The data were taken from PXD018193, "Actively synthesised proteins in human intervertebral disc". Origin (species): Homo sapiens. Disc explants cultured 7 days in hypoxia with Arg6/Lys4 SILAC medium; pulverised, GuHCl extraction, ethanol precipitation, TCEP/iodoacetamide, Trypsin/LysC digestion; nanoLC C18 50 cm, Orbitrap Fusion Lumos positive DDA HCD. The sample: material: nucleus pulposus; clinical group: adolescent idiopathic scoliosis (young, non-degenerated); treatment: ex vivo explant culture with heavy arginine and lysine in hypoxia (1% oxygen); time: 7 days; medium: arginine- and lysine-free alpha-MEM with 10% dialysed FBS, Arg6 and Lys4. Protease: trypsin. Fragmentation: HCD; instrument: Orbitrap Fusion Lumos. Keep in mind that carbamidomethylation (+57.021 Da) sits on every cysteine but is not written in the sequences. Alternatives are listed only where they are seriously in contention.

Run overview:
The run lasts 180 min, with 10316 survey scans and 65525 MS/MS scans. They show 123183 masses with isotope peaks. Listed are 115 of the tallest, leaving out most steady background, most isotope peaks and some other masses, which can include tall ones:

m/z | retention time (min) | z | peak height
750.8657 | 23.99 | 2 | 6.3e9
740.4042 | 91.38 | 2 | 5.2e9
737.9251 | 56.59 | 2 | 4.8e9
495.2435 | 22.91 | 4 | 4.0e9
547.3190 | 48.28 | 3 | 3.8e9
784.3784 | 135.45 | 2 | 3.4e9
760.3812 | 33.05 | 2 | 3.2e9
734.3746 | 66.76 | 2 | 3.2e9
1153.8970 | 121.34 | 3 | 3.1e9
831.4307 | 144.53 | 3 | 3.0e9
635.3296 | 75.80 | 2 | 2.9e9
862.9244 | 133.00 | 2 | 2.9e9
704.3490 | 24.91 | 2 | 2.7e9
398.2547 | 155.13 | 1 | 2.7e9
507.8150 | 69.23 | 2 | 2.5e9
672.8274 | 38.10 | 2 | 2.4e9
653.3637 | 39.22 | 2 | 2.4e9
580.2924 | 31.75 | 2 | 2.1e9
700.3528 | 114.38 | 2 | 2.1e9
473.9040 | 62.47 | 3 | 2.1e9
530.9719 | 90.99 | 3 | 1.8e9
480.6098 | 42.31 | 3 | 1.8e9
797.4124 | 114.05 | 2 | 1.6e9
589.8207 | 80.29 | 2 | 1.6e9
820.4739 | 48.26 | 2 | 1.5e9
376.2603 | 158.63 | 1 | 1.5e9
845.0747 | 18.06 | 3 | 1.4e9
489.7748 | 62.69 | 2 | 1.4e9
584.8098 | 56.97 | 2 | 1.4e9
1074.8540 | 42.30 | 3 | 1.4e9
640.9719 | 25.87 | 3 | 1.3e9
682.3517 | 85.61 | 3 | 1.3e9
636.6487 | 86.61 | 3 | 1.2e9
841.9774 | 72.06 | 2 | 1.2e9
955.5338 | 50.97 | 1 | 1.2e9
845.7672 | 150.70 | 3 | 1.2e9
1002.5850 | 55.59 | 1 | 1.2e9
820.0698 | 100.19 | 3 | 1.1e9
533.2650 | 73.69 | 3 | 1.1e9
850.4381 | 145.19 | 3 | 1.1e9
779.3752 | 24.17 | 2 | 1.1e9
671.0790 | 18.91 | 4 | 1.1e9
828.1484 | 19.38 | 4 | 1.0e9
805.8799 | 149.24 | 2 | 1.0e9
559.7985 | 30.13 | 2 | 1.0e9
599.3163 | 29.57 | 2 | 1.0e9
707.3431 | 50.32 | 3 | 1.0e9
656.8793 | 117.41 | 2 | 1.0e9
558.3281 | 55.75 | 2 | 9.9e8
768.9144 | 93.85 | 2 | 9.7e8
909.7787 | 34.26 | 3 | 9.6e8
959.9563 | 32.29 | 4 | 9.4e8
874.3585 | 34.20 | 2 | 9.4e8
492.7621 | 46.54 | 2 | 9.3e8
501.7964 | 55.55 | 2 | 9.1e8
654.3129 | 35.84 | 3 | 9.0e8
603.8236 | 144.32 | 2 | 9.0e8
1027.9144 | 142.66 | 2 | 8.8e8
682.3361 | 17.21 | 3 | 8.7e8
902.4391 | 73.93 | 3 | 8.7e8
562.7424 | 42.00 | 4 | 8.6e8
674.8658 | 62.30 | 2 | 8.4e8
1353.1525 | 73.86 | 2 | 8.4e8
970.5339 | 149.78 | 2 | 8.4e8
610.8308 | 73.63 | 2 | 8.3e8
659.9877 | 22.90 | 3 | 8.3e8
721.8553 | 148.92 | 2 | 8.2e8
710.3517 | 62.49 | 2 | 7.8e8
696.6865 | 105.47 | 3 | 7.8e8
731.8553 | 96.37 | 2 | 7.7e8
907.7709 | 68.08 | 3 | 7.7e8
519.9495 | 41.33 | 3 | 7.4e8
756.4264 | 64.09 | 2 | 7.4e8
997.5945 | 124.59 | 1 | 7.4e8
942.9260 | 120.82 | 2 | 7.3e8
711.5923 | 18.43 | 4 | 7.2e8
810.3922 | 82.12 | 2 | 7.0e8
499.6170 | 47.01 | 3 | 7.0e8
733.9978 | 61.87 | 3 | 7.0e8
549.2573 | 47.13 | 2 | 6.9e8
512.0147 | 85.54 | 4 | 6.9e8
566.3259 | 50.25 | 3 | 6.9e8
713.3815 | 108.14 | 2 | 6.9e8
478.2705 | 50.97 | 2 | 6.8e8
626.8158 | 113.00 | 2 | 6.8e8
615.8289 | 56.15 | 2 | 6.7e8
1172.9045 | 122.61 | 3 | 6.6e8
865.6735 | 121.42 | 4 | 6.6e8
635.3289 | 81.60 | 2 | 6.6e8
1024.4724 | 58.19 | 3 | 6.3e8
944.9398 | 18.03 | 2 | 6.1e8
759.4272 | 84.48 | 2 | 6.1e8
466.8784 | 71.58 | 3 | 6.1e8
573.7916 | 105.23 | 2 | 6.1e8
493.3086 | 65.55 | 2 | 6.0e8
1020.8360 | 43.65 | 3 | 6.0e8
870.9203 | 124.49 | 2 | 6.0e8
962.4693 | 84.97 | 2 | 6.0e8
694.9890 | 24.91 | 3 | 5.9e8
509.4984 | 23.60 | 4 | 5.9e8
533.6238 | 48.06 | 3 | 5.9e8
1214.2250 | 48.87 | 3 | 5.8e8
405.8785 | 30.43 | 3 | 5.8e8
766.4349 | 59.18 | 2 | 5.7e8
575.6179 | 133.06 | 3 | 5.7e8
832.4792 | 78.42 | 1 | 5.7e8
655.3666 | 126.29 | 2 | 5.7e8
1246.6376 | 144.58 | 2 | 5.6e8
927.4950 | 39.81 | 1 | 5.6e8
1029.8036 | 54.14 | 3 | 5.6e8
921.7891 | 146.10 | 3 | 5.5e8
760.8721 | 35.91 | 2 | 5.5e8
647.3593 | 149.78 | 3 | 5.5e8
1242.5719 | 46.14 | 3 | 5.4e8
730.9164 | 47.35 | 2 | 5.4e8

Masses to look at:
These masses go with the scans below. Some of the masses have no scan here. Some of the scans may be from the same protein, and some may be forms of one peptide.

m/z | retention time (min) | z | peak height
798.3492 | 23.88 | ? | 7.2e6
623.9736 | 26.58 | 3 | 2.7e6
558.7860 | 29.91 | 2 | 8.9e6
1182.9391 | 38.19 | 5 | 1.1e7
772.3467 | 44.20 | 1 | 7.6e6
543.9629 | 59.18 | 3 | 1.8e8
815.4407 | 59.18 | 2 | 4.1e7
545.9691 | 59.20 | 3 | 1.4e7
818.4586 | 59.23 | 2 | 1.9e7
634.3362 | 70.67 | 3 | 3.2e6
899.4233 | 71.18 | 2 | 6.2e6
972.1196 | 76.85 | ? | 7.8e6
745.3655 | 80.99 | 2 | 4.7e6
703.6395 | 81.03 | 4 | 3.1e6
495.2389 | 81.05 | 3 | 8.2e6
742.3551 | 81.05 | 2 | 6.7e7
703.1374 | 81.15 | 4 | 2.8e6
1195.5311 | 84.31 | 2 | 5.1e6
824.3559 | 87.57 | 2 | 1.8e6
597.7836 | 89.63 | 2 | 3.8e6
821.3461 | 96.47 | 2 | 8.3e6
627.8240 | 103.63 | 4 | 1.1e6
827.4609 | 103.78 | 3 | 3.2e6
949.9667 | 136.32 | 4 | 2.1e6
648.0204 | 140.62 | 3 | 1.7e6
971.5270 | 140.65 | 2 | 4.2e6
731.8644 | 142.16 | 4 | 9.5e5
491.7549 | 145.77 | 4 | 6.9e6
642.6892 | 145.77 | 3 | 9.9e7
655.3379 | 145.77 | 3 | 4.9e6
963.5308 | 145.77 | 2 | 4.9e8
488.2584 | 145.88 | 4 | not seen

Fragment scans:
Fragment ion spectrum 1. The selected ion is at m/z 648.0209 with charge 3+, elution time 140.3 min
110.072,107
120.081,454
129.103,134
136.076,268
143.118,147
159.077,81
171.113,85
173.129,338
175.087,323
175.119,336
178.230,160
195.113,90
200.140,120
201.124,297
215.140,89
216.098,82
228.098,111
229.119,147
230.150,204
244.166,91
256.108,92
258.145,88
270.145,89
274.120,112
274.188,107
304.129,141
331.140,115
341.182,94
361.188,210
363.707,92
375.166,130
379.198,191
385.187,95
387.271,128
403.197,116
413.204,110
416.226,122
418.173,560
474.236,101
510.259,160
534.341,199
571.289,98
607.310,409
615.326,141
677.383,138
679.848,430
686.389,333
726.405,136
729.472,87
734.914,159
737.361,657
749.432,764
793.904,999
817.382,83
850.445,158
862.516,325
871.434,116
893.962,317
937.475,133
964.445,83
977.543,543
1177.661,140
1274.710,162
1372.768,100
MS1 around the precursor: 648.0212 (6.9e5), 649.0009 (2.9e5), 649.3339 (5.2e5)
Peak identities: 749.432 [y6]; 977.543 [y8]; 120.081 [imm. F]; 607.310 [int. PPPSID]; 173.129 [a2]; 175.119 [y1]; 686.389 [y12^2+]; 862.516 [y7]; 201.124 [b2]; 534.341 [y4]; 379.198 [int. PPPS]; 1274.710 [y11]; 510.259 [int. PPSID]; 734.914 [y13^2+]; 1177.661 [y10]; 677.383 [y12-H2O^2+]; 726.405 [y13-NH3^2+]; 375.166 [int. TW[Oxidation]A]; 387.271 [y3]; 403.197 [b3]; 413.204 [int. PSID]; 274.188 [y2]; 474.236 [b4]; 571.289 [b5]; 385.187 [b3-H2O]
Assignment: VTW[Oxidation]APPPSIDLTNFLVR [fairly high, 90%]
From: Fibronectin (FN1, P02751)

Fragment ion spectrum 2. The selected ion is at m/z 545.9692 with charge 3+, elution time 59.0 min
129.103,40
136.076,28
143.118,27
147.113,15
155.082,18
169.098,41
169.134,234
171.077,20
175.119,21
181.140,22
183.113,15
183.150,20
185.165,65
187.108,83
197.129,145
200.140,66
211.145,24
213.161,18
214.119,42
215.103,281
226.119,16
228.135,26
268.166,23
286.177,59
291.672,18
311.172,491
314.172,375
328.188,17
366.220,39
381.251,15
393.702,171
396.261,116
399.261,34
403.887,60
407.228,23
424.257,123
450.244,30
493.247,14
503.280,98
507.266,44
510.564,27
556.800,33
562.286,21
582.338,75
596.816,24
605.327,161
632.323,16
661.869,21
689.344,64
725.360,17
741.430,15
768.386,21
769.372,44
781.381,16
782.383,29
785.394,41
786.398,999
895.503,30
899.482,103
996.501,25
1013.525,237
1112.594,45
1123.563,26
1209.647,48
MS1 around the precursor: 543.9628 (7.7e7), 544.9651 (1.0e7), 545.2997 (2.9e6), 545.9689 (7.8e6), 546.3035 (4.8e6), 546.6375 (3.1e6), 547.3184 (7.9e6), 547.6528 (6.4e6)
Peak identities: 786.398 [y7]; 311.172 [int. PVN]; 314.172 [b3]; 215.103 [b2]; 1013.525 [y9]; 169.134 [int. PV-CO]; 393.702 [y7^2+]; 605.327 [y11^2+]; 197.129 [int. PV]; 424.257 [int. IPVN]; 899.482 [y8]; 503.280 [y4]; 187.108 [a2]; 200.140 [int. NL-CO]; 185.165 [int. VI-CO]; 689.344 [y6]; 286.177 [a3]; 1209.647 [y11]; 1112.594 [y10]; 769.372 [y7-NH3]; 507.266 [y9^2+]; 214.119 [int. VN]; 366.220 [y3]; 556.800 [y10^2+]; 450.244 [y8^2+]; 228.135 [int. NL]; 996.501 [y9-NH3]; 596.816 [y11-NH3^2+]; 211.145 [int. IP]; 268.166 [int. LPG]; 181.140 [y1]; 661.869 [y12^2+]; 768.386 [y7-H2O]; 183.150 [int. IP-CO]; 155.082 [int. PG]; 213.161 [int. VI]; 328.188 [int. DVI]; 632.323 [y5]
Assignment: VDVIPVNLPGEHGQR[Label:13C(6)] [high, 99%]
From: Fibronectin (FN1, P02751)

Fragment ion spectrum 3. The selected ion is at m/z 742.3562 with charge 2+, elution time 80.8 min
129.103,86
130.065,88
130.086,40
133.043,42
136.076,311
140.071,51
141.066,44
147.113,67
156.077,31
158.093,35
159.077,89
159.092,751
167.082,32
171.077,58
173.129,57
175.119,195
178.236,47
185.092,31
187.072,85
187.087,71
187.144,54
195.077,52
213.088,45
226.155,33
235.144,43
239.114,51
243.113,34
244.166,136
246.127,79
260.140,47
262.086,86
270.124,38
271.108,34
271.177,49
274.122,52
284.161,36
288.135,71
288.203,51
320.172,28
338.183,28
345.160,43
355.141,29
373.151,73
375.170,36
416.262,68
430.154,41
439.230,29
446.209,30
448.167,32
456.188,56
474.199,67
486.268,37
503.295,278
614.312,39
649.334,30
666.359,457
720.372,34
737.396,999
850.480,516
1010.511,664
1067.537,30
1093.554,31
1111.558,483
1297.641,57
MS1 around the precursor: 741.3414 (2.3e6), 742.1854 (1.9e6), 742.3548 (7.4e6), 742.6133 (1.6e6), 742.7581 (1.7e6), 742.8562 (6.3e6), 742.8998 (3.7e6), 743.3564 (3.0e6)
Peak identities: 737.396 [y6]; 159.092 [imm. W]; 1010.511 [y8]; 850.480 [y7]; 1111.558 [y9]; 666.359 [y5]; 136.076 [imm. Y]; 503.295 [y4]; 175.119 [y1]; 159.077 [a2]; 262.086 [int. TC]; 187.072 [b2]; 246.127 [int. CI-CO]; 373.151 [b3]; 288.135 [int. WT]; 416.262 [y3]; 474.199 [b4]; 1297.641 [y10]; 456.188 [b4-H2O]; 274.122 [int. CI]; 288.203 [y2]; 271.177 [y2-NH3]; 260.140 [int. WT-CO]; 345.160 [a3]; 133.043 [imm. C(cam)]; 430.154 [int. WTC-H2O]; 270.124 [int. WT-H2O]; 486.268 [y4-NH3]; 375.170 [int. TCI]; 158.093 [y1-NH3]; 720.372 [y6-NH3]; 448.167 [int. WTC]; 1093.554 [y9-H2O]; 446.209 [int. TCIA]; 355.141 [b3-H2O]
Assignment: GEWTCIAYSQLR [high, 99%]
From: Fibronectin (FN1, P02751)

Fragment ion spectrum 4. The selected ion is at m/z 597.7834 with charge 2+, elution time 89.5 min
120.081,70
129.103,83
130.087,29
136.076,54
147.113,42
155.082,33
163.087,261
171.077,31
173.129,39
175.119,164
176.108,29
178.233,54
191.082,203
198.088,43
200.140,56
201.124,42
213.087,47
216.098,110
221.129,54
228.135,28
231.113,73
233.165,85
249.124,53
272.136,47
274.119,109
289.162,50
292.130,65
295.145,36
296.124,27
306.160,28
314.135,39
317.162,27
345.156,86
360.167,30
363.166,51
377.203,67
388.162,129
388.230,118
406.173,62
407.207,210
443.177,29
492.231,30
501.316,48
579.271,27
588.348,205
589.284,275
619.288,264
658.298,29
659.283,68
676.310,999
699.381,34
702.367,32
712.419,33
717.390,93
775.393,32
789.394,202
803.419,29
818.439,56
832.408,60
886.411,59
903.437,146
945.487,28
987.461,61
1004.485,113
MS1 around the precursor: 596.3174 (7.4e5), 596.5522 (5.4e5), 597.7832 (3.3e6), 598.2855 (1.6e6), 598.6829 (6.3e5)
Peak identities: 676.310 [y6]; 619.288 [y5]; 163.087 [a1]; 407.207 [y3]; 191.082 [b1]; 789.394 [y7]; 175.119 [y1]; 903.437 [y8]; 388.162 [b3-H2O]; 1004.485 [y9]; 216.098 [int. TN]; 274.119 [b2-H2O]; 120.081 [imm. F]; 659.283 [y6-NH3]; 292.130 [b2]; 406.173 [b3]; 987.461 [y9-NH3]; 886.411 [y8-NH3]; 200.140 [int. NI-CO]; 213.087 [int. PD]; 198.088 [int. TN-H2O]; 314.135 [int. PDT]; 155.082 [int. GP]; 658.298 [y6-H2O]; 306.160 [y2]; 228.135 [int. NI]; 296.124 [int. PDT-H2O]
Assignment: [Carbamyl]-FTNIGPDTMR [fairly high, 90%]
From: Fibronectin (FN1, P02751)

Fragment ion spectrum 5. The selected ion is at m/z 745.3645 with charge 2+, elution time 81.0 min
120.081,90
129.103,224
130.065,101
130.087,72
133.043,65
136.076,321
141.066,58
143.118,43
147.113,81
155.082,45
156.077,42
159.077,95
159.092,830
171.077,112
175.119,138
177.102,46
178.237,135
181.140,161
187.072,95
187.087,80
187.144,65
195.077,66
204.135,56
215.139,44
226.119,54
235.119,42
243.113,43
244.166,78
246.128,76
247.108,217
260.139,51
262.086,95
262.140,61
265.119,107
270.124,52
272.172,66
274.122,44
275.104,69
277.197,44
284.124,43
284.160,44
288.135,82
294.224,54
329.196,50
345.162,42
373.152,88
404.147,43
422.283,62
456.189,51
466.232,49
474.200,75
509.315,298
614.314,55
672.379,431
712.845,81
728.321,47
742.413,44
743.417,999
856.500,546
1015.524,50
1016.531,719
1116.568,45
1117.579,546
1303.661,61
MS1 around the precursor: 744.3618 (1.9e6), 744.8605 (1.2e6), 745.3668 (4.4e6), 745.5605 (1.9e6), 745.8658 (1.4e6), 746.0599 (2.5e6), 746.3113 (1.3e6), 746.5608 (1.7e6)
Compared with scan 3, this peptide measures about 6.02 Da heavier. Recurring here: scan 3's b2, b3 and b4. Moved by the same mass: that scan's y1 to 181.140, y2 to 294.224, y3 to 422.283, y4 to 509.315, y5 to 672.379.
Peak identities: 743.417 [y6]; 159.092 [imm. W]; 1016.531 [y8]; 856.500 [y7]; 1117.579 [y9]; 672.379 [y5]; 136.076 [imm. Y]; 509.315 [y4]; 181.140 [y1]; 187.072 [b2]; 262.086 [int. TC]; 159.077 [a2]; 373.152 [b3]; 288.135 [int. WT]; 246.128 [int. CI-CO]; 474.200 [b4]; 133.043 [imm. C(cam)]; 422.283 [y3]; 1303.661 [y10]; 294.224 [y2]; 270.124 [int. WT-H2O]; 456.189 [b4-H2O]; 260.139 [int. WT-CO]; 277.197 [y2-NH3]; 274.122 [int. CI]; 345.162 [int. CIA]
Assignment: GEWTCIAYSQLR[Label:13C(6)] [high, 99%]
From: Fibronectin (FN1, P02751)

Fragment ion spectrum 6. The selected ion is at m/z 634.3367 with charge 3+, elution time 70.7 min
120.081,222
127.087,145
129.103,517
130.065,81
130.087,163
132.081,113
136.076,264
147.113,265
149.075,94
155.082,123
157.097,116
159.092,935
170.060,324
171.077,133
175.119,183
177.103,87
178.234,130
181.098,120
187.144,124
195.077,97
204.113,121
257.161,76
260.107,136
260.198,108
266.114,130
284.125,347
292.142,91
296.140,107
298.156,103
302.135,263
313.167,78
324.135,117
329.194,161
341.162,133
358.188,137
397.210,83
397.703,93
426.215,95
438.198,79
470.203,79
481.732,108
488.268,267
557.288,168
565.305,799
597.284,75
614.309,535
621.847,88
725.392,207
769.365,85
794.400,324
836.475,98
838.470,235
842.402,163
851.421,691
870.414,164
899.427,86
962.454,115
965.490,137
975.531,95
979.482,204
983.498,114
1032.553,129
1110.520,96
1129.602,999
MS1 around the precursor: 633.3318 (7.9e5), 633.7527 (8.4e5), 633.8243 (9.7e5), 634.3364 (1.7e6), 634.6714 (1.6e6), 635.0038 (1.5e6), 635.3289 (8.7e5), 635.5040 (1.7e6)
Peak identities: 1129.602 [y10]; 159.092 [imm. W]; 565.305 [y10^2+]; 129.103 [y1-H2O]; 284.125 [int. EAT-H2O]; 488.268 [y8^2+]; 147.113 [y1]; 136.076 [imm. Y]; 302.135 [int. EAT]; 838.470 [y7]; 725.392 [y6]; 130.087 [y1-NH3]; 358.188 [b2]; 341.162 [b2-NH3]; 1032.553 [y9]; 260.198 [y2]; 975.531 [y8]; 292.142 [int. PGH]; 621.847 [y11^2+]; 470.203 [b3-NH3]
Assignment: WK[Carbamyl]EATIPGHLNSYTIK [medium, 75%]; alternatively [Carbamyl]-WKEATIPGHLNSYTIK [very low, 15%]
These differ only in where the modification sits.
From: Fibronectin (FN1, P02751)

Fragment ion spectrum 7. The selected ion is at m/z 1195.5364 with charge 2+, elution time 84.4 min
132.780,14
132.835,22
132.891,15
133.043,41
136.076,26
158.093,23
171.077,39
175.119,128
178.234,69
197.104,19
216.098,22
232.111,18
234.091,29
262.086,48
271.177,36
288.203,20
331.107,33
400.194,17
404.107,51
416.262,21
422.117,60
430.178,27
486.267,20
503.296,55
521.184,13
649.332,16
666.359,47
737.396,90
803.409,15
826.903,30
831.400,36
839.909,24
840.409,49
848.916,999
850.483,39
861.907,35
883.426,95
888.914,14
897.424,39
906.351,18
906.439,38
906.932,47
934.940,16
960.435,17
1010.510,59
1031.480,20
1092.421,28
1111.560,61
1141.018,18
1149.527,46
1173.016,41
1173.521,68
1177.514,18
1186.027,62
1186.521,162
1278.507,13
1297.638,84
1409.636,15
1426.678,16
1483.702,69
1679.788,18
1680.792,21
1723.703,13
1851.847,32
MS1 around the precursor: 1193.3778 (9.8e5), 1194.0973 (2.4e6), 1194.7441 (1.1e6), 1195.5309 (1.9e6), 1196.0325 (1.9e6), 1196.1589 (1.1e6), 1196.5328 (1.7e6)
Peak identities: 848.916 [y14^2+]; 1186.521 [p-NH3^2+]; 175.119 [y1]; 737.396 [y6]; 1297.638 [y10]; 1483.702 [y12]; 1186.027 [p-H2O^2+]; 1111.560 [y9]; 422.117 [b3]; 1010.510 [y8]; 503.296 [y4]; 404.107 [b3-H2O]; 840.409 [y14-NH3^2+]; 262.086 [b2]; 666.359 [y5]; 133.043 [a1]; 897.424 [y15-H2O^2+]; 850.483 [y7]; 271.177 [y2-NH3]; 1851.847 [y16-NH3]; 234.091 [a2]; 1092.421 [b10]; 136.076 [imm. Y]; 839.909 [y14-H2O^2+]; 158.093 [y1-NH3]; 216.098 [int. SQ]; 1680.792 [y14-NH3 isotope]; 416.262 [y3]; 288.203 [y2]; 486.267 [y4-NH3]; 1679.788 [y14-NH3]; 906.351 [b8]; 400.194 [int. GRGE]; 934.940 [y16^2+]; 1426.678 [y11]; 1278.507 [b11]; 1723.703 [b15]; 521.184 [b4]
Assignment: CTCVGN[Deamidated]GRGEWTCIAYSQLR selected as M+1 [fairly high, 90%]
From: Fibronectin (FN1, P02751)

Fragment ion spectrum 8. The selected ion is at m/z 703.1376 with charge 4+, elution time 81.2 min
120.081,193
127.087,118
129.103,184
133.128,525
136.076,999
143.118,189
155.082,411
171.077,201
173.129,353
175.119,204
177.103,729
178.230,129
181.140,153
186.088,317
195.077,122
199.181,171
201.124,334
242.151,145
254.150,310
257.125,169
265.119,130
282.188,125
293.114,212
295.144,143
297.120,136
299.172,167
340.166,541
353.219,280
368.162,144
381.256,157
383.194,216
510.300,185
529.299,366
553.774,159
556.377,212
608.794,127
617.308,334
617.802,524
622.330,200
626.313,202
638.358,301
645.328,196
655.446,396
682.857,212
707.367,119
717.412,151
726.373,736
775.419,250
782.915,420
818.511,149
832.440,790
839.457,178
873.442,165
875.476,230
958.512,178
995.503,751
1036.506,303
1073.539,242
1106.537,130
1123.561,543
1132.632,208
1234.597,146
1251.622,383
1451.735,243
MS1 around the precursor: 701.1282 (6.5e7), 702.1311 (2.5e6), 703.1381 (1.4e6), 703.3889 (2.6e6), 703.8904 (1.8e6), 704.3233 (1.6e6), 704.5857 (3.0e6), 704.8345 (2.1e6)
Peak identities: 136.076 [imm. Y]; 832.440 [y7]; 995.503 [y8]; 726.373 [y12^2+]; 1123.561 [y9]; 617.802 [y10-NH3^2+]; 782.915 [y13^2+]; 155.082 [int. PG]; 655.446 [b7]; 1251.622 [y10]; 173.129 [int. IS-CO]; 201.124 [int. IS]; 617.308 [y10-H2O^2+]; 186.088 [int. GQ]; 254.150 [int. PGV]; 638.358 [y5]; 353.219 [int. PGVV]; 775.419 [y6]; 1451.735 [y12]; 293.114 [int. YE]; 556.377 [b6]; 682.857 [y11^2+]; 1132.632 [b11]; 626.313 [y10^2+]; 645.328 [int. PGVVYE]; 143.118 [a2]; 510.300 [y4]; 839.457 [y14^2+]; 257.125 [int. QQ]; 299.172 [int. GQL]; 553.774 [y9-NH3^2+]; 381.256 [y3]; 181.140 [y1]; 818.511 [b8]; 1234.597 [y10-NH3]; 242.151 [int. QL]; 265.119 [int. YE-CO]; 1106.537 [y9-NH3]; 282.188 [y2]; 127.087 [int. PG-CO]
Assignment: GLK[Label:2H(4)]PGVVYEGQLISIQQYGHQEVTR[Label:13C(6)] [high, 99%]
From: Fibronectin (FN1, P02751)

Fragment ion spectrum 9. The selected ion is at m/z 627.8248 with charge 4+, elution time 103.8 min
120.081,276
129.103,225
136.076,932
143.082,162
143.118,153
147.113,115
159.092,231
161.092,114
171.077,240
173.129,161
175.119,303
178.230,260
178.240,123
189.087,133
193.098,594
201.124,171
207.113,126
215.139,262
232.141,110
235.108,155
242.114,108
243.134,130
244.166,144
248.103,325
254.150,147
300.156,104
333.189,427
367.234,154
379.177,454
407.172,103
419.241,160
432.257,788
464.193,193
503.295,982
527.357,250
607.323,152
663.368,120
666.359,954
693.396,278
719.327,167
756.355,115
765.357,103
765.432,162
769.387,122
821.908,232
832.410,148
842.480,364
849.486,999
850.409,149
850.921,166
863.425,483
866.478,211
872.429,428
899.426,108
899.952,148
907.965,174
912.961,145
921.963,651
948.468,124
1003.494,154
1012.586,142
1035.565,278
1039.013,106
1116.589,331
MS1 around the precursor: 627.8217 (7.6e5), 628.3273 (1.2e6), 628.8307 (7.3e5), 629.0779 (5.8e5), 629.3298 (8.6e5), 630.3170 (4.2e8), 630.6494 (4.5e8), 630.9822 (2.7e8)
Peak identities: 503.295 [y5]; 666.359 [y6]; 136.076 [imm. Y]; 432.257 [y4]; 921.963 [b18^2+]; 863.425 [b17-H2O^2+]; 872.429 [b17^2+]; 333.189 [y3]; 175.119 [y1]; 215.139 [int. TI]; 171.077 [b2-H2O]; 821.908 [b16^2+]; 866.478 [y8]; 201.124 [int. IS]; 765.432 [y7]; 173.129 [int. IS-CO]; 235.108 [int. YA]; 1003.494 [b19^2+]; 254.150 [int. PGV]; 912.961 [b18-H2O^2+]; 189.087 [b2]; 207.113 [int. YA-CO]; 756.355 [b15-H2O^2+]; 161.092 [a2]; 232.141 [y2]; 242.114 [b3-H2O]; 1039.013 [b20^2+]; 765.357 [b15^2+]
Assignment: STATISGLKPGVDYTITVYAVTGR plus a potassium ion in place of a proton (+37.956 Da), site not determined [low, 40%]; alternatively another sequence or form [low, 60%]
From: Fibronectin (FN1, P02751), if the peptide is right

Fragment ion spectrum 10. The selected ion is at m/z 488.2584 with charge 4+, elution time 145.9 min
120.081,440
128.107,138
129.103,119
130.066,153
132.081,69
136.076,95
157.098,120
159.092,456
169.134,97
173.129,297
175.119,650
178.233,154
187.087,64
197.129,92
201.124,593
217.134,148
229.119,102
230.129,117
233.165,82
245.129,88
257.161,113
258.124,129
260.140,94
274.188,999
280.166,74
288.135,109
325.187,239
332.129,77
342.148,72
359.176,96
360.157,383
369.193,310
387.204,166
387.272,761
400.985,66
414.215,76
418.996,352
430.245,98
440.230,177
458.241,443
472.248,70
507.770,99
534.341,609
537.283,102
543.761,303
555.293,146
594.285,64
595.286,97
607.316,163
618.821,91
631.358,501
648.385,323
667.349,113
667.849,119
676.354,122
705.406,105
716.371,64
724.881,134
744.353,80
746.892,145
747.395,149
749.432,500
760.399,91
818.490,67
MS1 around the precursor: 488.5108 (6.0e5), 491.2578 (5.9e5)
Against scan 1, this peptide measures about 7.96 Da heavier. Shared peaks include scan 1's b2, y1, y2, y3, y4 and y6.
Peak identities: 274.188 [y2]; 387.272 [y3]; 175.119 [y1]; 534.341 [y4]; 201.124 [b2]; 631.358 [y5-NH3]; 749.432 [y6]; 159.092 [imm. W]; 458.241 [b4]; 120.081 [imm. F]; 648.385 [y5]; 369.193 [b3-H2O]; 173.129 [a2]; 440.230 [b4-H2O]; 387.204 [b3]; 747.395 [y13^2+ isotope]; 555.293 [b5]; 746.892 [y13^2+]; 258.124 [int. WA]; 230.129 [int. WA-CO]; 257.161 [y2-NH3]; 288.135 [int. TW]; 537.283 [b5-H2O]; 430.245 [a4]; 260.140 [int. TW-CO]
Assignment: VTWAPPPSIDLTNFLVR + an aluminium ion in place of three protons (+23.958 Da) (site open) [fairly high, 90%]
From: Fibronectin (FN1, P02751)

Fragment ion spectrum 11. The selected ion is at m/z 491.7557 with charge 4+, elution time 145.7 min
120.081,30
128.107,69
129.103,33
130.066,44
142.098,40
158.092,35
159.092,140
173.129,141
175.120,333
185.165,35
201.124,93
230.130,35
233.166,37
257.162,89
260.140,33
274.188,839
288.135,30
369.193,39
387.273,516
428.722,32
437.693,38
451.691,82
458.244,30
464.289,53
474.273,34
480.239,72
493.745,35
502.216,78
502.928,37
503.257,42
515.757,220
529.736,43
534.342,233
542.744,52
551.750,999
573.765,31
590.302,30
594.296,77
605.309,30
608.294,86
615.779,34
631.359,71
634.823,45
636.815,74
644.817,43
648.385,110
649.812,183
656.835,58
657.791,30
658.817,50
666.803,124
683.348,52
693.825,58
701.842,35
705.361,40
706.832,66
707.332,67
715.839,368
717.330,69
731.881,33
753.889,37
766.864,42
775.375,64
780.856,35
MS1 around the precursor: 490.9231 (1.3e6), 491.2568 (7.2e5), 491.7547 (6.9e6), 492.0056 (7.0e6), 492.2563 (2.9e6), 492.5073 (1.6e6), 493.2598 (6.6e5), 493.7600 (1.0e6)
Compared with scan 10, this peptide measures about 13.99 Da heavier. The peaks in common include scan 10's b2, b4, y1, y2, y3, y4 and y5. Shifted by that mass, divided by the ion's charge: that scan's y13^2+ to 753.889.
Peak identities: 274.188 [y2]; 387.273 [y3]; 175.120 [y1]; 534.342 [y4]; 173.129 [a2]; 159.092 [imm. W]; 648.385 [y5]; 201.124 [b2]; 257.162 [y2-NH3]; 631.359 [y5-NH3]; 656.835 [y11^2+]; 705.361 [y12^2+]; 369.193 [b3-H2O]; 753.889 [y13^2+]; 158.092 [y1-NH3]; 474.273 [int. NFLV]; 260.140 [int. TW-CO]; 120.081 [imm. F]; 458.244 [b4]; 288.135 [int. TW]
Assignment: VTWAPPPSIDLTNFLVR with a calcium ion in place of two protons (+37.947 Da); the site is not settled [fairly high, 90%]
From: Fibronectin (FN1, P02751)

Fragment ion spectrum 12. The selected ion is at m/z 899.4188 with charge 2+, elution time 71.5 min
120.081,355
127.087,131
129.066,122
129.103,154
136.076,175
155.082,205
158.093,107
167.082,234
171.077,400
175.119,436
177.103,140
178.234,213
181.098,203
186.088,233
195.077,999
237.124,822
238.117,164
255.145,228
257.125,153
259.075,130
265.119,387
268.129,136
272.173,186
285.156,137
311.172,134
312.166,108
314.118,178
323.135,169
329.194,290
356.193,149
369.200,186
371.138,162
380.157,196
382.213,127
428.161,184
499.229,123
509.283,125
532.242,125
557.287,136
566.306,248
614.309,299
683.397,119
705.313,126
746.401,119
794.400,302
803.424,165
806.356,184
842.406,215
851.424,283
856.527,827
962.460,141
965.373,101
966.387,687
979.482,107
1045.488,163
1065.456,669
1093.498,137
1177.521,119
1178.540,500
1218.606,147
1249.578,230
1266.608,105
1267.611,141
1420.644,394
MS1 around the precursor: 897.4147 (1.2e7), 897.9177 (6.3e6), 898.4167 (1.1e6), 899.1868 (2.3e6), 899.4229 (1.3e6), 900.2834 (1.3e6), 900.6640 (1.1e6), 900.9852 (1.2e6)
Peak identities: 237.124 [a2]; 966.387 [y8]; 1065.456 [y9]; 1178.540 [y10]; 1420.644 [y13]; 265.119 [b2]; 1249.578 [y11]; 806.356 [y7]; 136.076 [imm. Y]; 356.193 [int. LGNA]; 285.156 [int. LGN]; 382.213 [y4]; 705.313 [y6]; 532.242 [b5-NH3]
Assignment: TYLGNALVCTCYGGSR[Label:13C(6)] [high, 99%]
From: Fibronectin (FN1, P02751)

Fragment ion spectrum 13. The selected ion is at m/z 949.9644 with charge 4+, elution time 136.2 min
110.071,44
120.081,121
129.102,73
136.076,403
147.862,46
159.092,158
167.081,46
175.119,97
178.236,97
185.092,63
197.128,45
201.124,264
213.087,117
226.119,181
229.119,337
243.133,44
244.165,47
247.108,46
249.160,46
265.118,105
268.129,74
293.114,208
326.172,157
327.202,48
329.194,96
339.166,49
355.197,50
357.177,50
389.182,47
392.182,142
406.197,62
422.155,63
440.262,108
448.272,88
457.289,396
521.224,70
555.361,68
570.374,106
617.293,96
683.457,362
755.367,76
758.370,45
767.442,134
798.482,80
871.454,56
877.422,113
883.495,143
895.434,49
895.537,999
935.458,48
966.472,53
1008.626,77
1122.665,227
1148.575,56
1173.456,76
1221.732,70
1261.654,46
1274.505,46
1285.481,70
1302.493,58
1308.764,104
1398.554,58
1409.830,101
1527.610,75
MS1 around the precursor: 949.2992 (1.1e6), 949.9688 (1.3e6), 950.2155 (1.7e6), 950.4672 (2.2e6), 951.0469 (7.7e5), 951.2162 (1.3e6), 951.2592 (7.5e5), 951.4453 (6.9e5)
Peak identities: 895.537 [y8]; 136.076 [imm. Y]; 457.289 [y4]; 683.457 [y6]; 229.119 [b2]; 201.124 [a2]; 1122.665 [y10]; 293.114 [int. EY]; 226.119 [int. PQ]; 326.172 [int. DLP]; 883.495 [y17^2+]; 392.182 [b3]; 213.087 [int. PD]; 440.262 [y4-NH3]; 570.374 [y5]; 265.118 [int. EY-CO]; 1308.764 [y12]; 617.293 [int. PQYLD]; 448.272 [y8^2+]; 798.482 [y7]; 1008.626 [y9]; 1173.456 [b10]; 1527.610 [b13]; 129.102 [y1-H2O]; 1221.732 [y11]; 521.224 [b4]; 185.092 [int. PS]; 422.155 [int. EYE]; 406.197 [int. YEL]; 1302.493 [b11]; 357.177 [int. PSTA]; 327.202 [int. VNI]; 389.182 [int. PQY]; 1274.505 [a11]; 167.081 [int. PS-H2O]; 243.133 [int. EL]
Assignment: VEYELSEEGDEPQYLDLPSTATSVNIPDLLPGRK with a sodium ion in place of a proton (+21.982 Da) (unlocalised) [fairly high, 90%]
From: Fibronectin (FN1, P02751)

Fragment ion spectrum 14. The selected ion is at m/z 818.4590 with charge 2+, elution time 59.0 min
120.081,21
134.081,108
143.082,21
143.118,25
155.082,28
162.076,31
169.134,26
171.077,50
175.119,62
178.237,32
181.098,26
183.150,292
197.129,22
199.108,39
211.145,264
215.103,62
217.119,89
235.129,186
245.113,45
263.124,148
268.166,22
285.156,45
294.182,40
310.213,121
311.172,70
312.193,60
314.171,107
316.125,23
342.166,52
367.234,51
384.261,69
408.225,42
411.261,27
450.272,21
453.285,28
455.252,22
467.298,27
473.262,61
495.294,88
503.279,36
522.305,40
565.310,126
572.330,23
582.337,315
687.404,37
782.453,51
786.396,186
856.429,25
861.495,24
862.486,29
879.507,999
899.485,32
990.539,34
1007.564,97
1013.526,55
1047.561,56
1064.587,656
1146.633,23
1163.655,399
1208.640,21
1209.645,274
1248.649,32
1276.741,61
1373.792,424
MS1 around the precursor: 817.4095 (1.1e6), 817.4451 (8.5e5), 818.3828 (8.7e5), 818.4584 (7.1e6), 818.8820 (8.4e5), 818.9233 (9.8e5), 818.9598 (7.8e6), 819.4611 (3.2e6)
Same neutral mass as scan 2, in a different charge state and at about the same time. Recurring here: scan 2's b2, b3, y4, y7, y8, y9 and y11.
Peak identities: 1209.645 [y11]; 786.396 [y7]; 314.171 [b3]; 215.103 [b2]; 1013.526 [y9]; 503.279 [y4]; 899.485 [y8]
Assignment: VDVIPVNLPGEHGQR[Label:13C(6)] [low, 55%]; alternatively another sequence or form [low, 45%]
From: Fibronectin (FN1, P02751), if the peptide is right

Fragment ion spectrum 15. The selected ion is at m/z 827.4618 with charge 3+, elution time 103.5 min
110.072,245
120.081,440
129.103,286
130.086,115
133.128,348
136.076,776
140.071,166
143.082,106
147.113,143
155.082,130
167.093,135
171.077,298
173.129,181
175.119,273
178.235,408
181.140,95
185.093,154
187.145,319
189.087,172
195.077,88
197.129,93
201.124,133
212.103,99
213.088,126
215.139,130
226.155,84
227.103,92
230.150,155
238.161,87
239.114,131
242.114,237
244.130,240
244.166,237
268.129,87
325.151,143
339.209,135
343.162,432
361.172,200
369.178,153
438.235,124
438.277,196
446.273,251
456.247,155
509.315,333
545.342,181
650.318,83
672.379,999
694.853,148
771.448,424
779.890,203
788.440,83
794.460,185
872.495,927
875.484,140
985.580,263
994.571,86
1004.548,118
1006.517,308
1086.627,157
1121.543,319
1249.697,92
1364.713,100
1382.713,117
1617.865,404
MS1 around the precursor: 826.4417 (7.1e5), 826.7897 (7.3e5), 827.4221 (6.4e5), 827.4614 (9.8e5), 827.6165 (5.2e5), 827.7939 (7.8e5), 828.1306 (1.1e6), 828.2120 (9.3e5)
Peak identities: 672.379 [y6]; 872.495 [y8]; 136.076 [imm. Y]; 343.162 [b4-H2O]; 771.448 [y7]; 1617.865 [y15]; 509.315 [y5]; 187.145 [int. TI-CO]; 171.077 [b2-H2O]; 985.580 [y9]; 242.114 [b3-H2O]; 361.172 [b4]; 438.277 [y4]; 173.129 [int. IS-CO]; 189.087 [b2]; 1086.627 [y10]; 456.247 [b5-H2O]; 369.178 [int. PGVD]; 339.209 [y3]; 201.124 [int. IS]; 155.082 [int. PG]; 215.139 [int. TI]; 1364.713 [y12]; 181.140 [y1]; 197.129 [int. TI-H2O]; 1249.697 [y11]; 238.161 [y2]
Assignment: STATISGLK[Label:2H(4)]PGVDYTITVYAVTGR[Label:13C(6)] [high, 99%]
From: Fibronectin (FN1, P02751)

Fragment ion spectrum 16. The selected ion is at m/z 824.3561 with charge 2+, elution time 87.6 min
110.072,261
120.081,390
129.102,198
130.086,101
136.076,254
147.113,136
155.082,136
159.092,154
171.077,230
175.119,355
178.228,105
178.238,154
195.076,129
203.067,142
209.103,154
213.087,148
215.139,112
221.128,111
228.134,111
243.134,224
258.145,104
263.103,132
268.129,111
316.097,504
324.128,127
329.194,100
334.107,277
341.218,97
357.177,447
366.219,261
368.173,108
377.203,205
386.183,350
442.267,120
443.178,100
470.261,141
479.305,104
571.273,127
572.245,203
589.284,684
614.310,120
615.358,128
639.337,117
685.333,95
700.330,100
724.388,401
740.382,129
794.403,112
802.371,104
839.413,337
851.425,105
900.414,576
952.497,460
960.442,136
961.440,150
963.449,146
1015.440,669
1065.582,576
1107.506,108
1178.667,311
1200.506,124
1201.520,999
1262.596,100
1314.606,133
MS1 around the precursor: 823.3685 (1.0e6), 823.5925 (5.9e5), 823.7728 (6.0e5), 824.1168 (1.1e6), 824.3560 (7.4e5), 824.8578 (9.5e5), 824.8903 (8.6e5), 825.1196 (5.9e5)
Peak identities: 1201.520 [y10]; 1015.440 [y9]; 900.414 [y8]; 316.097 [b3-H2O]; 334.107 [b3]; 366.219 [y4]; 159.092 [imm. W]; 203.067 [b2]; 1314.606 [y11]; 740.382 [y7]; 639.337 [y6]; 479.305 [y5]
Assignment: DSMIWDCTCIGAGR[Label:13C(6)] [high, 99%]
From: Fibronectin (FN1, P02751)

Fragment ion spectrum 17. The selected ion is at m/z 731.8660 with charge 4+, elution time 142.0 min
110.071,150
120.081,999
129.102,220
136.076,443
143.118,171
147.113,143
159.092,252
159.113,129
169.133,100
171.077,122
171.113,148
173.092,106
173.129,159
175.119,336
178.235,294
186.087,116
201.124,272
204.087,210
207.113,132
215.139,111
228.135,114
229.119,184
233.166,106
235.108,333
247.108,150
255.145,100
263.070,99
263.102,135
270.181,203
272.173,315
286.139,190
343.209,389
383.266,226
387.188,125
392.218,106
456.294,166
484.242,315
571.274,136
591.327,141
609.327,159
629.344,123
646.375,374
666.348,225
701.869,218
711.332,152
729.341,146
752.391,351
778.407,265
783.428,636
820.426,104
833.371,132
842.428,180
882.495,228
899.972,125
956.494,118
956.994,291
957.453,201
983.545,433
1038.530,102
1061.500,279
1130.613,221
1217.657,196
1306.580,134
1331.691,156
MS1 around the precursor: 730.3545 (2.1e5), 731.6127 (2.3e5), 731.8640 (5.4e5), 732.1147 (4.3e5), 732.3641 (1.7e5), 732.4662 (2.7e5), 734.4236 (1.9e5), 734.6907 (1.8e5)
Peak identities: no assignments
Assignment: not identified

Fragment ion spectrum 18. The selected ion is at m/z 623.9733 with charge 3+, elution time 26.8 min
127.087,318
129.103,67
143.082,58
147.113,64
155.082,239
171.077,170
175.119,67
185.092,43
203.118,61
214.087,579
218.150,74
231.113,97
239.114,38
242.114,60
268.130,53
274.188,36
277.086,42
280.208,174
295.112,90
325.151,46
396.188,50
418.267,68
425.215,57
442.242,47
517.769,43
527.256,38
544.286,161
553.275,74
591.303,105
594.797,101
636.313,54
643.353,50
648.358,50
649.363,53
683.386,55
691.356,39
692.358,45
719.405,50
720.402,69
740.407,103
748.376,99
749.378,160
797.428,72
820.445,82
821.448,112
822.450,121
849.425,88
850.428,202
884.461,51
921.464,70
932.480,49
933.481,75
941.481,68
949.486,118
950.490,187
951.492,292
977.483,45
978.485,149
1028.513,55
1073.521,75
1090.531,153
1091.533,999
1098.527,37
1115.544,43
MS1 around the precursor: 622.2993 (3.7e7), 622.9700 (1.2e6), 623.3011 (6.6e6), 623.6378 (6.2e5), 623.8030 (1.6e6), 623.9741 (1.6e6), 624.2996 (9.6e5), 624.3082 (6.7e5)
Peak identities: 280.208 [y2]; 740.407 [y6]; 553.275 [b5]; 797.428 [y7]; 941.481 [y9]; 425.215 [b4]; 1028.513 [y10]; 636.313 [b6-H2O]; 884.461 [y8]; 643.353 [y5]; 1115.544 [y11]; 239.114 [b2]; 1098.527 [y11-NH3]
Assignment: HTSVQTTSSGSGPFTDVR[Label:13C(6)] [fairly high, 90%]
From: Fibronectin (FN1, P02751)

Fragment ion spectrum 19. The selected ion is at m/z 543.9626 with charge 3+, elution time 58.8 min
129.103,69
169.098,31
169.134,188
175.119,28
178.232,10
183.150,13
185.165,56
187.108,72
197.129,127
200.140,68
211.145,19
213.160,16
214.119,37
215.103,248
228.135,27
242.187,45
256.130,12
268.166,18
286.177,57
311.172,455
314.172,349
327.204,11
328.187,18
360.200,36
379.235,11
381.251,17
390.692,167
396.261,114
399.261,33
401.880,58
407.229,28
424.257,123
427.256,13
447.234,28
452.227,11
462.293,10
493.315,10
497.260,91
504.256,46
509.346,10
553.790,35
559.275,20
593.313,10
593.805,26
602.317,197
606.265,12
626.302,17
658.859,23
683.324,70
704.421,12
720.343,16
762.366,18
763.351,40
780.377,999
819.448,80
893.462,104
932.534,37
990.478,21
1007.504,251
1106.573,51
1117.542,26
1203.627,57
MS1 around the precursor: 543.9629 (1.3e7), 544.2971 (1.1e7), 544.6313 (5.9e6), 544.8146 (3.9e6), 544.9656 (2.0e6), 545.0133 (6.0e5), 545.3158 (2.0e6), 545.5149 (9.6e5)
Compared with scan 2, this peptide measures about 6.02 Da lighter. The peaks in common include scan 2's b2 and b3. Shifted by that mass: scan 2's y1 to 175.119, y3 to 360.200, y4 to 497.260, y5 to 626.302, y6 to 683.324.
Peak identities: 780.377 [y7]; 311.172 [int. PVN]; 314.172 [b3]; 1007.504 [y9]; 215.103 [b2]; 602.317 [y11^2+]; 169.134 [int. PV-CO]; 390.692 [y7^2+]; 197.129 [int. PV]; 424.257 [int. IPVN]; 893.462 [y8]; 497.260 [y4]; 187.108 [a2]; 683.324 [y6]; 200.140 [int. NL-CO]; 1203.627 [y11]; 286.177 [a3]; 185.165 [int. VI-CO]; 1106.573 [y10]; 504.256 [y9^2+]; 763.351 [y7-NH3]; 214.119 [int. VN]; 360.200 [y3]; 553.790 [y10^2+]; 399.261 [a4]; 175.119 [y1]; 447.234 [y8^2+]; 228.135 [int. NL]; 593.805 [y11-NH3^2+]; 658.859 [y12^2+]; 990.478 [y9-NH3]; 211.145 [int. IP]; 268.166 [int. LPG]; 328.187 [int. DVI]; 762.366 [y7-H2O]; 626.302 [y5]; 213.160 [int. VI]; 427.256 [b4]; 183.150 [int. IP-CO]; 606.265 [int. PGEHGQ]; 327.204 [int. VNL]; 593.313 [y11-H2O^2+]
Assignment: VDVIPVNLPGEHGQR [high, 99%]
From: Fibronectin (FN1, P02751)

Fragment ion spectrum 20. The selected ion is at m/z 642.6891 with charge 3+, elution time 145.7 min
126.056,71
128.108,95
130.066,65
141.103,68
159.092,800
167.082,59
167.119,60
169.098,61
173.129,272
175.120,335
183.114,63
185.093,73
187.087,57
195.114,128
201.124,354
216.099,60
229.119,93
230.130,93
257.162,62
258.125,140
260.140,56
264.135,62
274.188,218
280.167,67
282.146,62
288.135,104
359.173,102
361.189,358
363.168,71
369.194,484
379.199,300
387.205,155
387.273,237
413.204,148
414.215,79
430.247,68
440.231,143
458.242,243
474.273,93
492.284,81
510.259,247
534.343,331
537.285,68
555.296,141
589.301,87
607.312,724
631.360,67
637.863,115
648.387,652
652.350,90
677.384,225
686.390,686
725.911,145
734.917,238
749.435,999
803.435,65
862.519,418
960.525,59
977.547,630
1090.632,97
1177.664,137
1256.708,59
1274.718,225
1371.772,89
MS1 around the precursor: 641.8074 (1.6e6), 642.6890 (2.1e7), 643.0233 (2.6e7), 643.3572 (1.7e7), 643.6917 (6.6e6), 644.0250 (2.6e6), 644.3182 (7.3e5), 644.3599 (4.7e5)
Compared with scan 1, this peptide measures about 16.00 Da lighter. Shared peaks include that scan's y4, y6, y7, y8, y10, y11, y12^2+ and y13^2+. Moved by the same mass: scan 1's b3 to 387.205, b4 to 458.242, b5 to 555.296.
Peak identities: 749.435 [y6]; 159.092 [imm. W]; 607.312 [int. PPPSID]; 686.390 [y12^2+]; 648.387 [y5]; 977.547 [y8]; 369.194 [b3-H2O]; 862.519 [y7]; 201.124 [b2]; 175.120 [y1]; 534.343 [y4]; 379.199 [int. PPPS]; 173.129 [a2]; 510.259 [int. PPSID]; 458.242 [b4]; 734.917 [y13^2+]; 387.273 [y3]; 1274.718 [y11]; 677.384 [y12-H2O^2+]; 274.188 [y2]; 387.205 [b3]; 413.204 [int. PSID]; 725.911 [y13-H2O^2+]; 440.231 [b4-H2O]; 555.296 [b5]; 258.125 [int. WA]; 1177.664 [y10]; 195.114 [int. PP]; 637.863 [y11^2+]; 288.135 [int. TW]; 359.173 [int. TWA]; 1090.632 [y9]; 230.130 [int. WA-CO]; 229.119 [int. ID]; 474.273 [int. NFLV]; 652.350 [b6]; 1371.772 [y12]; 492.284 [int. PPPSI]; 185.093 [int. PS]; 363.168 [int. TNF]; 430.247 [a4]; 537.285 [b5-H2O]; 141.103 [int. AP-CO]; 631.360 [y5-NH3]; 183.114 [b2-H2O]; 264.135 [int. PPS-H2O]; 282.146 [int. PPS]; 257.162 [y2-NH3]; 169.098 [int. AP]; 216.099 [int. TN]; 167.119 [int. PP-CO]; 1256.708 [y11-H2O]; 960.525 [y8-NH3]; 167.082 [int. PS-H2O]; 260.140 [int. TW-CO]
Assignment: VTWAPPPSIDLTNFLVR [high, 99%]
From: Fibronectin (FN1, P02751)

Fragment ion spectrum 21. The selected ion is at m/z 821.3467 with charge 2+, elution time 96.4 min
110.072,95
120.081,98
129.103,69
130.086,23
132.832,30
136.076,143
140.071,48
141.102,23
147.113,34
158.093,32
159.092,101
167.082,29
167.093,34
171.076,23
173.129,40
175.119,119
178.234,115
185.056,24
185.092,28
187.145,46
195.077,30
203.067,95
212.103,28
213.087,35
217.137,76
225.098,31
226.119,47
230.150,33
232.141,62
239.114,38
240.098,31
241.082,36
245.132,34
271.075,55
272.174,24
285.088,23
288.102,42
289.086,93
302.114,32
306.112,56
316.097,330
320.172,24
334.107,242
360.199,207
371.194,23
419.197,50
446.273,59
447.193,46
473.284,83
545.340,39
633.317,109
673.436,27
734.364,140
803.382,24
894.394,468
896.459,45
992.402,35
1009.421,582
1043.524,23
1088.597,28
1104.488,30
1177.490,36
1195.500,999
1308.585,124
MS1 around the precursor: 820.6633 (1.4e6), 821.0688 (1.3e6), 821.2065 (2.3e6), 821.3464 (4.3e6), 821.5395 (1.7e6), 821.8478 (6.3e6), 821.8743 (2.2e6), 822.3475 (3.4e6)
Compared with scan 16, the neutral mass is about 6.02 Da lighter. Shared peaks include that scan's b2 and b3. Moved by the same mass: that scan's y4 to 360.199, y5 to 473.284, y6 to 633.317, y7 to 734.364, y8 to 894.394.
Peak identities: 1195.500 [y10]; 1009.421 [y9]; 894.394 [y8]; 316.097 [b3-H2O]; 334.107 [b3]; 360.199 [y4]; 734.364 [y7]; 1308.585 [y11]; 175.119 [y1]; 633.317 [y6]; 159.092 [imm. W]; 203.067 [b2]; 473.284 [y5]; 217.137 [int. MI-CO]; 232.141 [y2]; 306.112 [a3]; 419.197 [a4]; 447.193 [b4]; 1177.490 [y10-H2O]; 992.402 [y9-NH3]; 245.132 [int. MI]; 158.093 [y1-NH3]; 302.114 [int. WD]; 185.056 [b2-H2O]
Assignment: DSMIWDCTCIGAGR [high, 99%]
From: Fibronectin (FN1, P02751)

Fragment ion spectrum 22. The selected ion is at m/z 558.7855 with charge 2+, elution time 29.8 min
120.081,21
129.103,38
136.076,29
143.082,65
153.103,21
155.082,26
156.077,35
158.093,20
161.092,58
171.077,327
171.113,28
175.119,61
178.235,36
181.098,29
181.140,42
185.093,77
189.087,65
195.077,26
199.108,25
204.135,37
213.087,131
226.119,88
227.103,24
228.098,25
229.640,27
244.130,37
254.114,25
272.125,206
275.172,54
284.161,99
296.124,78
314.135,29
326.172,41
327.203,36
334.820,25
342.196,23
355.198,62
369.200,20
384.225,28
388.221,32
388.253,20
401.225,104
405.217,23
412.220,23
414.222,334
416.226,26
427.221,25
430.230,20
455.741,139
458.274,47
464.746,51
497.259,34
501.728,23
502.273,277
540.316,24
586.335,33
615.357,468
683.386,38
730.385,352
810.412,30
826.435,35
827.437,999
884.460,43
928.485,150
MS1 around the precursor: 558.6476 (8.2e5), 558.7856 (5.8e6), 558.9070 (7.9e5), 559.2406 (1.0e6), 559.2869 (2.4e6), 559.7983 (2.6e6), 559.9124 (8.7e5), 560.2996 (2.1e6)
Peak identities: 827.437 [y7]; 615.357 [y5]; 730.385 [y6]; 414.222 [y7^2+]; 171.077 [b2-H2O]; 502.273 [y4]; 272.125 [b3-H2O]; 928.485 [y8]; 455.741 [y8-H2O^2+]; 213.087 [int. PD]; 401.225 [y3]; 296.124 [int. TPD-H2O]; 185.093 [int. PD-CO]; 189.087 [b2]; 161.092 [a2]; 464.746 [y8^2+]; 181.140 [y1]; 326.172 [int. PDI]; 810.412 [y7-NH3]; 314.135 [int. TPD]; 181.098 [int. TP-H2O]; 136.076 [imm. Y]; 171.113 [int. TP-CO]; 427.221 [int. TPDI]; 199.108 [int. TP]; 405.217 [y7-H2O^2+]
Assignment: STTPDITGYR[Label:13C(6)] [high, 99%]
From: Fibronectin (FN1, P02751)

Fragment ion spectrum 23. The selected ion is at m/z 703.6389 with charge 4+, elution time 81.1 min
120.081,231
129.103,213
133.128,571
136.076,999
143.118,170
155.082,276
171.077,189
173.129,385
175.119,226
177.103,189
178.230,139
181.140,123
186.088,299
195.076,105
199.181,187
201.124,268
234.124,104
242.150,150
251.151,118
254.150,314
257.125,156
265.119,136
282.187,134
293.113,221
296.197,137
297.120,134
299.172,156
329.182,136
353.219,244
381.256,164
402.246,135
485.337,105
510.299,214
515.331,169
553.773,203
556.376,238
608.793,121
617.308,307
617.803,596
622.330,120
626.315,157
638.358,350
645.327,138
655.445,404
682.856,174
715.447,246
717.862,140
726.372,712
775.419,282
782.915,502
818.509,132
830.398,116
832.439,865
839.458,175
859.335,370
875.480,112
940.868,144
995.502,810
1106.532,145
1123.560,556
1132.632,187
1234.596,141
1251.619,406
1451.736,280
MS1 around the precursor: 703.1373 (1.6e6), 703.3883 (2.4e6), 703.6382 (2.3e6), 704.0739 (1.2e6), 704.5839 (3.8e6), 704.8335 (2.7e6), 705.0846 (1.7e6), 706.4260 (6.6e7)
Relative to scan 8, the neutral mass is about 2.01 Da heavier. Shared peaks include that scan's y9, y10, y10^2+, y11^2+, y12, y12^2+, y13^2+ and y14^2+.
Peak identities: 136.076 [imm. Y]; 832.439 [y7]; 995.502 [y8]; 726.372 [y12^2+]; 617.803 [y10-NH3^2+]; 1123.560 [y9]; 782.915 [y13^2+]; 1251.619 [y10]; 173.129 [int. IS-CO]; 638.358 [y5]; 254.150 [int. PGV]; 617.308 [y10-H2O^2+]; 186.088 [int. GQ]; 775.419 [y6]; 1451.736 [y12]; 155.082 [int. PG]; 201.124 [int. IS]; 353.219 [int. PGVV]; 293.113 [int. YE]; 510.299 [y4]; 553.773 [y9-NH3^2+]; 839.458 [y14^2+]; 682.856 [y11^2+]; 143.118 [a2]; 381.256 [y3]; 626.315 [y10^2+]; 257.125 [int. QQ]; 299.172 [int. GQL]; 242.150 [int. QL]; 1106.532 [y9-NH3]; 1234.596 [y10-NH3]; 717.862 [y12-NH3^2+]; 645.327 [int. PGVVYE]; 329.182 [int. SIQ]; 265.119 [int. YE-CO]; 402.246 [b8-NH3^2+]; 282.187 [y2]; 181.140 [y1]
Assignment: GLK[Label:13C(6)]PGVVYEGQLISIQQYGHQEVTR[Label:13C(6)] [high, 99%]
From: Fibronectin (FN1, P02751)

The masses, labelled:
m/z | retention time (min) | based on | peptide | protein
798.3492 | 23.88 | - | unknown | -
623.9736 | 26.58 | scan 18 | HTSVQTTSSGSGPFTDVR[Label:13C(6)] | FN1
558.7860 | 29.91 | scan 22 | STTPDITGYR[Label:13C(6)] | FN1
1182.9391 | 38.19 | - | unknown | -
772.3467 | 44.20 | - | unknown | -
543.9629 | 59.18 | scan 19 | VDVIPVNLPGEHGQR | FN1
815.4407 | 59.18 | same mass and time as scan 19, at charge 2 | VDVIPVNLPGEHGQR | FN1
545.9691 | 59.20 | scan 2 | VDVIPVNLPGEHGQR[Label:13C(6)] | FN1
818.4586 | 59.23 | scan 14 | VDVIPVNLPGEHGQR[Label:13C(6)] (uncertain) | FN1, if the peptide is right
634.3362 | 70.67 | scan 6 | WK[Carbamyl]EATIPGHLNSYTIK (site uncertain) | FN1
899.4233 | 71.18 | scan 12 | TYLGNALVCTCYGGSR[Label:13C(6)] | FN1
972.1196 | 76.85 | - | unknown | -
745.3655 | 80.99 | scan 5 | GEWTCIAYSQLR[Label:13C(6)] | FN1
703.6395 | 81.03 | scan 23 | GLK[Label:13C(6)]PGVVYEGQLISIQQYGHQEVTR[Label:13C(6)] | FN1
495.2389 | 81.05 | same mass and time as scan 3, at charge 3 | GEWTCIAYSQLR | FN1
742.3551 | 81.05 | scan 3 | GEWTCIAYSQLR | FN1
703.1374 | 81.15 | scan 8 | GLK[Label:2H(4)]PGVVYEGQLISIQQYGHQEVTR[Label:13C(6)] | FN1
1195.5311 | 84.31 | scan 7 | CTCVGN[Deamidated]GRGEWTCIAYSQLR selected as M+1 | FN1
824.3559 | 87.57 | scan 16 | DSMIWDCTCIGAGR[Label:13C(6)] | FN1
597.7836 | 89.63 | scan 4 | [Carbamyl]-FTNIGPDTMR | FN1
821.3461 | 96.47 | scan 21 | DSMIWDCTCIGAGR | FN1
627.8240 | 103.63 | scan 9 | STATISGLKPGVDYTITVYAVTGR, carrying a potassium ion in place of a proton (+37.956 Da) at an undetermined site (only a guess) | FN1, if the peptide is right
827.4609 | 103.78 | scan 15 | STATISGLK[Label:2H(4)]PGVDYTITVYAVTGR[Label:13C(6)] | FN1
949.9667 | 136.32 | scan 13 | VEYELSEEGDEPQYLDLPSTATSVNIPDLLPGRK and a sodium ion in place of a proton (+21.982 Da), position not fixed by the fragments | FN1
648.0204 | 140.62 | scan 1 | VTW[Oxidation]APPPSIDLTNFLVR | FN1
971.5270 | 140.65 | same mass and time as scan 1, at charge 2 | VTW[Oxidation]APPPSIDLTNFLVR | FN1
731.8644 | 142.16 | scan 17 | unknown | -
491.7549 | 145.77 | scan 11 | VTWAPPPSIDLTNFLVR with a calcium ion in place of two protons (+37.947 Da) (unlocalised) | FN1
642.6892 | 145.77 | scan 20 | VTWAPPPSIDLTNFLVR | FN1
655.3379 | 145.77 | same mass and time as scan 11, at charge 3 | VTWAPPPSIDLTNFLVR with a calcium ion in place of two protons (+37.947 Da) (unlocalised) | FN1
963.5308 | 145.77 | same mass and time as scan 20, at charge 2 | VTWAPPPSIDLTNFLVR | FN1
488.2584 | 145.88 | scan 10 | VTWAPPPSIDLTNFLVR with an aluminium ion in place of three protons (+23.958 Da) (unlocalised) | FN1

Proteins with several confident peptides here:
- Scans 1, 2, 3, 4, 5, 6, 7, 8, 10, 11, 12, 13, 15, 16, 18, 19, 20, 21, 22 and 23: 13 peptides of Fibronectin (FN1, P02751). These scans cover residues 68-83, 117-130, 273-290, 496-515, 654-694, 752-785, 939-953, 1198-1207, 1366-1392 and 1592-1615 of its 2477 residues. Scans 9 and 14 may belong here too.